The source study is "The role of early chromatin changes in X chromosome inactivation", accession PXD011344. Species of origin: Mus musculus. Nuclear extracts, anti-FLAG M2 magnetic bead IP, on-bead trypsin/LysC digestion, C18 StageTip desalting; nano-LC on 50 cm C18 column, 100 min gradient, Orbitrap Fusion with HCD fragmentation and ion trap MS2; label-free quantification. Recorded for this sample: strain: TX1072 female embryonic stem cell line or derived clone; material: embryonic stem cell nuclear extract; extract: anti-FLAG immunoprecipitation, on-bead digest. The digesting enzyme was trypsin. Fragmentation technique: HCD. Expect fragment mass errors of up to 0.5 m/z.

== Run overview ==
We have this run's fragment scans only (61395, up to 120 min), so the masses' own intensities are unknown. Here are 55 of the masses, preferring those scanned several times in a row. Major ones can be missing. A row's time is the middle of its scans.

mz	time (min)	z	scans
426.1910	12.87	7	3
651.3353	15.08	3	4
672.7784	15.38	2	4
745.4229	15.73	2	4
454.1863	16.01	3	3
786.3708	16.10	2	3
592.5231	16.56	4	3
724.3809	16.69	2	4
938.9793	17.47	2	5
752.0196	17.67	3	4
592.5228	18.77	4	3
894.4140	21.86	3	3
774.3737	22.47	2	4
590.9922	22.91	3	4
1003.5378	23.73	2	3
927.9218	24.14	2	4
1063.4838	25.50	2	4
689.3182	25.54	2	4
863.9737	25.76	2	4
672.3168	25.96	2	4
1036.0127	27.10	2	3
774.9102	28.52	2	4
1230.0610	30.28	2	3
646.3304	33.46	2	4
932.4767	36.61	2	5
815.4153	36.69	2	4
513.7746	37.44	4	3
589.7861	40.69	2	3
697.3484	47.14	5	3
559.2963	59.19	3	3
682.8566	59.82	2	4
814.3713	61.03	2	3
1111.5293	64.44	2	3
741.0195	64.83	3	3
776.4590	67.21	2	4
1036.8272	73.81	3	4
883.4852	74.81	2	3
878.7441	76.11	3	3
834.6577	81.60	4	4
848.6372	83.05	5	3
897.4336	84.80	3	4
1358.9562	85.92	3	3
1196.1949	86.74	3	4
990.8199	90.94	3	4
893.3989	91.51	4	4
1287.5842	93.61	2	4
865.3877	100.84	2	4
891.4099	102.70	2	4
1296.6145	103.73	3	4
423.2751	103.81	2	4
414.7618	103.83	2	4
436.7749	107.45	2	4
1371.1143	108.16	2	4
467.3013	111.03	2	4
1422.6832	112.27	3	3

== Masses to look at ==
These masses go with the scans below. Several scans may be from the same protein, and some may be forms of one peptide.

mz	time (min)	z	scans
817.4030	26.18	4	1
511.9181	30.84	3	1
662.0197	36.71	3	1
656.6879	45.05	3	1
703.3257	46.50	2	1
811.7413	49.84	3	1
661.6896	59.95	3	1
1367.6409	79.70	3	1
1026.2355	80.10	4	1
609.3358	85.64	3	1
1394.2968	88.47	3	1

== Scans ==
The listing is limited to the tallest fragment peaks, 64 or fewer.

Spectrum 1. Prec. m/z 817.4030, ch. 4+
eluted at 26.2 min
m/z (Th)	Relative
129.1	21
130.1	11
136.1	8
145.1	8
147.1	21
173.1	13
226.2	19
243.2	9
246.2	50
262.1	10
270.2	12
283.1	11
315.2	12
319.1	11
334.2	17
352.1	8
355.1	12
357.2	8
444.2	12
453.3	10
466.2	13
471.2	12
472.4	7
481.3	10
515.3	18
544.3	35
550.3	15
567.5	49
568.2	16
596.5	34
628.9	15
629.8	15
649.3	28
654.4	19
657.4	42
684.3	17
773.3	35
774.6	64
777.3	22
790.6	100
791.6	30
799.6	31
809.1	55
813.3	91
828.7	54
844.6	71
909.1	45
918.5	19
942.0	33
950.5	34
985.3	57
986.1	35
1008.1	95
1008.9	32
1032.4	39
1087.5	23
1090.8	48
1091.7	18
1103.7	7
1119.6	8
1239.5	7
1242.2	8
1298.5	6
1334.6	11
What it could be:
  ATAAEVLKHQEETAHAPGQPLHCSTGSPGDVK 99%
Identified fragments: 147.1 (y1 +K) | 246.2 (y2 +V) | 515.3 (y5 +PGD) | 950.5 (y10) | 1087.5 (y11 +H) | 544.3 (y11(2+)) | 649.3 (y13(2+) +PL) | 790.6 (y16(2+) +PGQ) | 1242.2 (y24(2+)) | 828.7 (y24(3+)) | 909.1 (y26(3+) +LK) | 942.0 (y27(3+) +V) | 1032.4 (y30(3+) +AAE) | 173.1 (b2 +AT) | 315.2 (b4 +AA) | 444.2 (b5 +E) | 809.1 (b15(2+)) | 844.6 (b16(2+) +A) | 657.4 (b19(3+) +PGQ) | 1090.8 (b21(2+) +PL) | 773.3 (b22(3+) +H) | 1008.1 (b30(3+)) | 129.1 (y1-H2O) | 226.2 (b3-H2O) | 145.1 (a2) | 654.4 (b12(2+) or y20(3+)) | 985.3 (b19(2+) or y28(3+)) | 813.3 (precursor-H2O(4+))

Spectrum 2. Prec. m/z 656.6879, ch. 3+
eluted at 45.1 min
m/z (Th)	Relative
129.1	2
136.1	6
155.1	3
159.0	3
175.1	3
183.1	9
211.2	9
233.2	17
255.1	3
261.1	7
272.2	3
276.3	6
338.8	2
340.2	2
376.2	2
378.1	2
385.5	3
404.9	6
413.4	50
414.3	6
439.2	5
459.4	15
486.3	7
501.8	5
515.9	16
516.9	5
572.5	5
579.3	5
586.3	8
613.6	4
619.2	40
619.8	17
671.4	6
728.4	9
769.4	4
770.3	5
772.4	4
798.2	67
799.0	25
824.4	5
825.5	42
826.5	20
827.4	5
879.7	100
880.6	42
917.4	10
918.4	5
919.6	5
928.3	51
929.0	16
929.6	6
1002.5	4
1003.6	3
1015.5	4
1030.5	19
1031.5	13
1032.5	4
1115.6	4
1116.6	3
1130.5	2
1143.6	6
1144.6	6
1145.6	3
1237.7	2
What it could be:
  IPYGGSRPMAIPGNATIPR 99%
Identified fragments: 175.1 (y1 +R) | 272.2 (y2 +P) | 486.3 (y4 +TI) | 671.4 (y6 +NA) | 728.4 (y7 +G) | 825.5 (y8 +P) | 413.4 (y8(2+)) | 1237.7 (y12) | 619.8 (y12(2+)) | 769.4 (y15(2+) +GSR) | 798.2 (y16(2+) +G) | 879.7 (y17(2+) +Y) | 928.3 (y18(2+) +P) | 211.2 (b2 +IP) | 1030.5 (b10) | 515.9 (b10(2+)) | 1143.6 (b11 +I) | 572.5 (b11(2+)) | 255.1 (y2-NH3) | 459.4 (y13-H2O(3+)) | 183.1 (a2) | 136.1 (Imm-Y) | 826.5 (y8 iso1) | 1031.5 (b10 iso1)

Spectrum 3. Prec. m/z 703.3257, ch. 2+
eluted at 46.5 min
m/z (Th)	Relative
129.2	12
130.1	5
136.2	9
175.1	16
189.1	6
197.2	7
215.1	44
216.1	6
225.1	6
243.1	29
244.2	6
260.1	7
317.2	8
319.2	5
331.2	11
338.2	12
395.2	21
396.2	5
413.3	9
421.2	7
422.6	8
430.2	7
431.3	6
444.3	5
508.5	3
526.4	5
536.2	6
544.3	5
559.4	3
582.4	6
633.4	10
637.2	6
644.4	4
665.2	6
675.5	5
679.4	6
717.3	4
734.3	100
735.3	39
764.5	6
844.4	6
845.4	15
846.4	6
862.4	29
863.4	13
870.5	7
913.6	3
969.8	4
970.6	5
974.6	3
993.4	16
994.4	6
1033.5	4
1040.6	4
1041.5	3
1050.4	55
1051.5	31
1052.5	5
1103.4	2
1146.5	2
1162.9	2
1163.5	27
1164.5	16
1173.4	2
What it could be:
  EILGMQPSEMDR 99%
Identified fragments: 175.1 (y1 +R) | 421.2 (y3 +MD) | 637.2 (y5 +SE) | 734.3 (y6 +P) | 862.4 (y7 +Q) | 993.4 (y8 +M) | 1050.4 (y9 +G) | 1163.5 (y10 +L) | 582.4 (y10(2+)) | 243.1 (b2 +EI) | 413.3 (b4 +LG) | 544.3 (b5 +M) | 717.3 (y6-NH3) | 844.4 (y7-H2O) | 845.4 (y7-NH3) | 1033.5 (y9-NH3) | 1146.5 (y10-NH3) | 225.1 (b2-H2O) | 338.2 (b3-H2O) | 395.2 (b4-H2O) | 526.4 (b5-H2O) | 215.1 (a2) | 644.4 (a6) | 396.2 (b4-H2O iso1) | 735.3 (y6 iso1) | 846.4 (y7-NH3 iso1) | 863.4 (y7 iso1) | 994.4 (y8 iso1) | 1051.5 (y9 iso1) | 1164.5 (y10 iso1)

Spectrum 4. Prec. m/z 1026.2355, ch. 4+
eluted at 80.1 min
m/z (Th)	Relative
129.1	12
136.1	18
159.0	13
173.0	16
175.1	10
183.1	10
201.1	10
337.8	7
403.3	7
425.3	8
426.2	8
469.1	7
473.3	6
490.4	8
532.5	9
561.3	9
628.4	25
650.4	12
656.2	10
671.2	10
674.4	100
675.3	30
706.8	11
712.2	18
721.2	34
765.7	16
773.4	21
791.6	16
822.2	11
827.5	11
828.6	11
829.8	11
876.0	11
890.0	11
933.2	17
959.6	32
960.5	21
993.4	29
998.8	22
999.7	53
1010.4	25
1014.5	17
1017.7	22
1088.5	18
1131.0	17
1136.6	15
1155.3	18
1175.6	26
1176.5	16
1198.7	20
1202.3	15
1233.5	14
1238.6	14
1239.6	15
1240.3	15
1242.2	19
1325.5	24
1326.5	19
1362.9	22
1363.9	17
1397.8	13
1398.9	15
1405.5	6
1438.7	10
What it could be:
  LSHSPQPPNLGDPVEHLSETSGDSLEAMSEGEVPSPFAR via the M+1 peak 85%
Identified fragments: 175.1 (y1 +R) | 490.4 (y4 +PFA) | 674.4 (y6 +PS) | 337.8 (y6(2+)) | 773.4 (y7 +V) | 959.6 (y9 +GE) | 1088.5 (y10 +E) | 1175.6 (y11 +S) | 201.1 (b2 +LS) | 425.3 (b4 +HS) | 650.4 (b6 +PQ) | 1362.9 (b26(2+)) | 473.3 (y4-NH3) | 183.1 (b2-H2O) | 173.0 (a2) | 675.3 (y6 iso1) | 960.5 (y9 iso1) | 1176.5 (y11 iso1)

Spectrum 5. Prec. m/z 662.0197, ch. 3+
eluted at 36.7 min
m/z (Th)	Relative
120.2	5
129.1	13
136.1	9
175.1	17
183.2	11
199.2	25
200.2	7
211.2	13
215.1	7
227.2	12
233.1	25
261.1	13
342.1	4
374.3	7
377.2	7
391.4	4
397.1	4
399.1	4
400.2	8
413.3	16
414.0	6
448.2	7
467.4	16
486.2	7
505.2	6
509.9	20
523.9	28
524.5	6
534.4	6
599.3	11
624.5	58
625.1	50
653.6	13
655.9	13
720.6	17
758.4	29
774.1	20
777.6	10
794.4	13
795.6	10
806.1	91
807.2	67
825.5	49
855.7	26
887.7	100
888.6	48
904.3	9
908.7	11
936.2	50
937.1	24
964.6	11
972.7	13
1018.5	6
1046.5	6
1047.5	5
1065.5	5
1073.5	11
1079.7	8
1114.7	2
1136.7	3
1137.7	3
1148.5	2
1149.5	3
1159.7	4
Relative to scan 2, the neutral mass is about 16.00 Da heavier. The peaks in common include that scan's b2, y1, y4 and y8. Moved by the same mass, divided by the ion's charge: that scan's b10 to 1046.5, b10(2+) to 523.9, b11 to 1159.7, y15(2+) to 777.6, y16(2+) to 806.1.
What it could be:
  IPYGGSRPM(ox)AIPGNATIPR 99%
Identified fragments: 175.1 (y1 +R) | 486.2 (y4 +TIP) | 825.5 (y8) | 505.2 (y10(2+) +AI) | 777.6 (y15(2+)) | 806.1 (y16(2+) +G) | 887.7 (y17(2+) +Y) | 936.2 (y18(2+) +P) | 624.5 (y18(3+)) | 211.2 (b2 +IP) | 374.3 (b3 +Y) | 1046.5 (b10) | 523.9 (b10(2+)) | 1159.7 (b11 +I) | 183.2 (a2) | 413.3 (b4-H2O or y8(2+)) | 136.1 (Imm-Y) | 1047.5 (b10 iso1)

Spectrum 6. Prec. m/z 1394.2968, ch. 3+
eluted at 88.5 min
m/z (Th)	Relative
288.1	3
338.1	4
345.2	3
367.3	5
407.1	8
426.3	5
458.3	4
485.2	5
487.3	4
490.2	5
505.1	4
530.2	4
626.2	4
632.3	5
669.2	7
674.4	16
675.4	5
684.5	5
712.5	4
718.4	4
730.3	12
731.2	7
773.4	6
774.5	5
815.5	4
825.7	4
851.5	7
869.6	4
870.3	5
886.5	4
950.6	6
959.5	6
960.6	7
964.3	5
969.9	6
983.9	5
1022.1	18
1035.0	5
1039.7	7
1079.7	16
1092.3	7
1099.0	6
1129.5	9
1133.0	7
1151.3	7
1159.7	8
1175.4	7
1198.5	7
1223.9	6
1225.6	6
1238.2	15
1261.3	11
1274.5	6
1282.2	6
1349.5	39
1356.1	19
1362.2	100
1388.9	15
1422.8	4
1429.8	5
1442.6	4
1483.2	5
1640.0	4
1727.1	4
What it could be:
  LSHS(ph)PQPPNLGDPVEHLSETSGDSLEAMSEGEVPSPFAR 75%
  LS(ph)HSPQPPNLGDPVEHLSETSGDSLEAMSEGEVPSPFAR 10%
Identified fragments (first sequence): 490.2 (y4) | 674.4 (y6 +PS) | 773.4 (y7 +V) | 959.5 (y9 +GE) | 1175.4 (y11 +SE) | 505.1 (b4) | 730.3 (b6 +PQ) | 1238.2 (b23(2+)) | 1133.0 (y22-H2O(2+)) | 407.1 (b4-H3PO4) | 487.3 (b4-H2O) | 632.3 (b6-H3PO4) | 1225.6 (b12-H3PO4) | 675.4 (y6 iso1) | 731.2 (b6 iso1)

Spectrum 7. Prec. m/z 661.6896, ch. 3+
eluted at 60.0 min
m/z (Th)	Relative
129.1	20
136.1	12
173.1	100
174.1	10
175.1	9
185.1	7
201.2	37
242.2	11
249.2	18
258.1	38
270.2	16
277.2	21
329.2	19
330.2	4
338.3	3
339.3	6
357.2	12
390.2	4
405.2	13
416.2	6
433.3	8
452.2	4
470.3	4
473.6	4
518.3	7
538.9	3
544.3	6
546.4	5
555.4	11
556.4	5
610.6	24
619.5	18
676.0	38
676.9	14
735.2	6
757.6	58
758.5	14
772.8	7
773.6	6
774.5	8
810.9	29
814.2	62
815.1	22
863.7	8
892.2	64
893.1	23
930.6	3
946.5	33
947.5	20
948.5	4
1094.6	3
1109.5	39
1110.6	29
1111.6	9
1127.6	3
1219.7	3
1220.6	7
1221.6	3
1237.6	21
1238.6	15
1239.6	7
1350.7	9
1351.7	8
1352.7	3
What it could be:
  SLGVLYLQYGDETKQLR 99%
Identified fragments: 175.1 (y1 +R) | 416.2 (y3 +QL) | 544.3 (y4 +K) | 774.5 (y6 +ET) | 946.5 (y8 +GD) | 1109.5 (y9 +Y) | 555.4 (y9(2+)) | 1237.6 (y10 +Q) | 619.5 (y10(2+)) | 1350.7 (y11 +L) | 676.0 (y11(2+)) | 757.6 (y12(2+) +Y) | 814.2 (y13(2+) +L) | 863.7 (y14(2+) +V) | 892.2 (y15(2+) +G) | 201.2 (b2 +SL) | 258.1 (b3 +G) | 357.2 (b4 +V) | 470.3 (b5 +L) | 1094.6 (b10) | 270.2 (y2-H2O) | 546.4 (y9-H2O(2+)) | 1220.6 (y10-NH3) | 339.3 (b4-H2O) | 452.2 (b5-H2O) | 538.9 (b10-H2O(2+)) | 173.1 (a2) | 329.2 (a4) | 136.1 (Imm-Y) | 947.5 (y8 iso1) | 1110.6 (y9 iso1) | 1221.6 (y10-NH3 iso1) | 1238.6 (y10 iso1) | 1351.7 (y11 iso1)

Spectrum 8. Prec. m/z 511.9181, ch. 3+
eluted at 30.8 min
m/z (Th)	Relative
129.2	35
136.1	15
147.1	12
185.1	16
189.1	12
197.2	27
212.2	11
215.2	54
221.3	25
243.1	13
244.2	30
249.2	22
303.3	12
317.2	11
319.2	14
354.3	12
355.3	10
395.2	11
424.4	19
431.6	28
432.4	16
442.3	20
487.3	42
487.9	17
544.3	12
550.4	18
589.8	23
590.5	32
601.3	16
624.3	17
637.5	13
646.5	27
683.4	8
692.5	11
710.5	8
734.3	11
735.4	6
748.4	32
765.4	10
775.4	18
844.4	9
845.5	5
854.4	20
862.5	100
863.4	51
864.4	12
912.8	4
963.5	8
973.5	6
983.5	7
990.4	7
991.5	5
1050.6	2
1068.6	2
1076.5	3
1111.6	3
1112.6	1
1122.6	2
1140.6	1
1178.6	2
Against scan 3, this peptide measures about 128.10 Da heavier. Shared peaks include that scan's b2 and b5. Moved by the same mass: scan 3's y1 to 303.3 (y2 here), y5 to 765.4 (y6 here), y6 to 862.5 (y7 here), y7 to 990.4 (y8 here), y9 to 1178.6 (y10 here).
What it could be:
  EILGMQPSEMDRK 99%
Identified fragments: 147.1 (y1 +K) | 303.3 (y2 +R) | 765.4 (y6) | 862.5 (y7 +P) | 990.4 (y8 +Q) | 1178.6 (y10 +GM) | 589.8 (y10(2+)) | 646.5 (y11(2+) +L) | 243.1 (b2 +EI) | 544.3 (b5 +LGM) | 129.2 (y1-H2O) | 973.5 (y8-NH3) | 637.5 (y11-H2O(2+)) | 395.2 (b4-H2O) | 215.2 (a2) | 431.6 (y7(2+) or y11(3+)) | 863.4 (y7 iso1) | 991.5 (y8 iso1)

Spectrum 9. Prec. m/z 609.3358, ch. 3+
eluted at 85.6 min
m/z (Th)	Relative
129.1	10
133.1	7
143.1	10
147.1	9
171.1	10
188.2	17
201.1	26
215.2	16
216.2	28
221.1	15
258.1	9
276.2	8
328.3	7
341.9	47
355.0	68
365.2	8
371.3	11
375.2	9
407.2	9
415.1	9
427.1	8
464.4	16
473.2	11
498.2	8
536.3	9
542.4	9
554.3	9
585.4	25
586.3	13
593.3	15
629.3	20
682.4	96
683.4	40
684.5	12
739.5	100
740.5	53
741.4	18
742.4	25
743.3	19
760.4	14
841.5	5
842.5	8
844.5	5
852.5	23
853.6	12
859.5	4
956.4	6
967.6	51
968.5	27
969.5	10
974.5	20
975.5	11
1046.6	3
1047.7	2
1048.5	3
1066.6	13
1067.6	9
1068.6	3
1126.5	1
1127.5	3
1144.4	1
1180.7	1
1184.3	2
What it could be:
  NTSGLSSLVDLGPPLVEK 99%
Identified fragments: 147.1 (y1 +K) | 276.2 (y2 +E) | 375.2 (y3 +V) | 585.4 (y5 +PL) | 682.4 (y6 +P) | 341.9 (y6(2+)) | 739.5 (y7 +G) | 852.5 (y8 +L) | 967.6 (y9 +D) | 1066.6 (y10 +V) | 216.2 (b2 +NT) | 473.2 (b5 +SGL) | 760.4 (b8 +SSL) | 859.5 (b9 +V) | 974.5 (b10 +D) | 129.1 (y1-H2O) | 258.1 (y2-H2O) | 1048.5 (y10-H2O) | 542.4 (b6-H2O) | 629.3 (b7-H2O) | 742.4 (b8-H2O) | 841.5 (b9-H2O) | 842.5 (b9-NH3) | 956.4 (b10-H2O) | 1126.5 (b12-H2O) | 1127.5 (b12-NH3) | 188.2 (y3(2+) or a2) | 586.3 (y5 iso1) | 683.4 (y6 iso1) | 740.5 (y7 iso1) | 853.6 (y8 iso1) | 968.5 (y9 iso1) | 975.5 (b10 iso1) | 1067.6 (y10 iso1)

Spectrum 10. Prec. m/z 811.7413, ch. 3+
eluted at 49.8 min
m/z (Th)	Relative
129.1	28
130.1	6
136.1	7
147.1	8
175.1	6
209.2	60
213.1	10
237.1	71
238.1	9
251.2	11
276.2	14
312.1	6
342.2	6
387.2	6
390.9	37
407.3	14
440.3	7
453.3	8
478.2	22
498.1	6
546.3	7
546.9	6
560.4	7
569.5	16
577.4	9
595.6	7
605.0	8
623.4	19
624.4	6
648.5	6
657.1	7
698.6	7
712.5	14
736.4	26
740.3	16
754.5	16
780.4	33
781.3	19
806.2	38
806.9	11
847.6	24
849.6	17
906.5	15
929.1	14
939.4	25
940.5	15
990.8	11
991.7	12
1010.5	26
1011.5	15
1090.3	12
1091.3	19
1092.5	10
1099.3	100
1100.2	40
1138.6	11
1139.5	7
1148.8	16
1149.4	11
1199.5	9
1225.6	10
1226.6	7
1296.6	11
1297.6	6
What it could be:
  HVTDGLLKGTDASQAAQYVAMEK 99%
Identified fragments: 147.1 (y1 +K) | 276.2 (y2 +E) | 407.3 (y3 +M) | 478.2 (y4 +A) | 577.4 (y5 +V) | 740.3 (y6 +Y) | 939.4 (y8 +AQ) | 1010.5 (y9 +A) | 1138.6 (y10 +Q) | 1225.6 (y11 +S) | 1296.6 (y12 +A) | 849.6 (y16(2+)) | 990.8 (y19(2+) +GLL) | 1099.3 (y21(2+) +TD) | 1148.8 (y22(2+) +V) | 237.1 (b2 +HV) | 453.3 (b4 +TD) | 623.4 (b6 +GL) | 312.1 (b6(2+)) | 736.4 (b7 +L) | 569.5 (b11(2+)) | 605.0 (b12(2+) +A) | 648.5 (b13(2+) +S) | 712.5 (b14(2+) +Q) | 847.6 (b17(2+) +AAQ) | 929.1 (b18(2+) +Y) | 129.1 (y1-H2O) | 209.2 (a2) | 136.1 (Imm-Y) | 624.4 (b6 iso1) | 940.5 (y8 iso1) | 1011.5 (y9 iso1) | 1226.6 (y11 iso1) | 1297.6 (y12 iso1)

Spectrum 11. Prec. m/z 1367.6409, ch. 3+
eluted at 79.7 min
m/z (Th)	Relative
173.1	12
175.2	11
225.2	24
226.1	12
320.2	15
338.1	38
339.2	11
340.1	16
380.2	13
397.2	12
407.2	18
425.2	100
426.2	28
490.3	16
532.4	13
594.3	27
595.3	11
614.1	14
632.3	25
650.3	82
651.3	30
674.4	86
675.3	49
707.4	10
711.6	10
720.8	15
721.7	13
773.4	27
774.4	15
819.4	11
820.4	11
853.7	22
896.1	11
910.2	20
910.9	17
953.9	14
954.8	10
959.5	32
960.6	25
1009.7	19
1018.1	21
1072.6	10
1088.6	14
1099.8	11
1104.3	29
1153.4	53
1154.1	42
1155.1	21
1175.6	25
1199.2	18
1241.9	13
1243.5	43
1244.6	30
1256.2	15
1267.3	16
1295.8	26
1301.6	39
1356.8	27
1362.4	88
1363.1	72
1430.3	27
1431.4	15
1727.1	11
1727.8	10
What it could be:
  LSHSPQPPNLGDPVEHLSETSGDSLEAMSEGEVPSPFAR 99%
Identified fragments: 175.2 (y1 +R) | 490.3 (y4 +PFA) | 674.4 (y6 +PS) | 773.4 (y7 +V) | 959.5 (y9 +GE) | 1088.6 (y10 +E) | 1175.6 (y11 +S) | 1267.3 (y24(2+)) | 338.1 (b3 +LSH) | 425.2 (b4 +S) | 650.3 (b6 +PQ) | 1243.5 (b12) | 720.8 (b14(2+) +PV) | 910.2 (b17(2+) +EHL) | 1018.1 (b19(2+) +SE) | 1241.9 (b24(2+)) | 1363.1 (b26(2+) +LE) | 320.2 (b3-H2O) | 407.2 (b4-H2O) | 632.3 (b6-H2O) | 173.1 (a2) | 397.2 (a4) | 853.7 (b16(2+) or y16(2+)) | 426.2 (b4 iso1) | 651.3 (b6 iso1) | 675.3 (y6 iso1) | 774.4 (y7 iso1) | 960.6 (y9 iso1) | 1244.6 (b12 iso1)

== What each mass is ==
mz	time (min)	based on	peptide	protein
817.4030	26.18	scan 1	ATAAEVLKHQEETAHAPGQPLHCSTGSPGDVK	Skt
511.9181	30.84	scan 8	EILGMQPSEMDRK	Skt
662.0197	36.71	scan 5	IPYGGSRPM(ox)AIPGNATIPR	Skt
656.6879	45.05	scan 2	IPYGGSRPMAIPGNATIPR	Skt
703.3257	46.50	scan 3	EILGMQPSEMDR	Skt
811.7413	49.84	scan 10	HVTDGLLKGTDASQAAQYVAMEK	Skt
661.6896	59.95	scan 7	SLGVLYLQYGDETKQLR	Skt
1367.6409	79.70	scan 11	LSHSPQPPNLGDPVEHLSETSGDSLEAMSEGEVPSPFAR	Skt
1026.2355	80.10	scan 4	LSHSPQPPNLGDPVEHLSETSGDSLEAMSEGEVPSPFAR via the M+1 peak	Skt
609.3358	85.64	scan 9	NTSGLSSLVDLGPPLVEK	Skt
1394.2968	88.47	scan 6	LSHS(ph)PQPPNLGDPVEHLSETSGDSLEAMSEGEVPSPFAR (site uncertain)	Skt

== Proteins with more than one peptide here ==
- Scans 1, 2, 3, 4, 5, 6, 7, 8, 9, 10 and 11: 8 peptides of Sickle tail protein (Skt, A2AQ25). These scans cover residues 77-89, 124-162, 183-199, 330-348, 526-543 and 820-874 of its 1946 residues.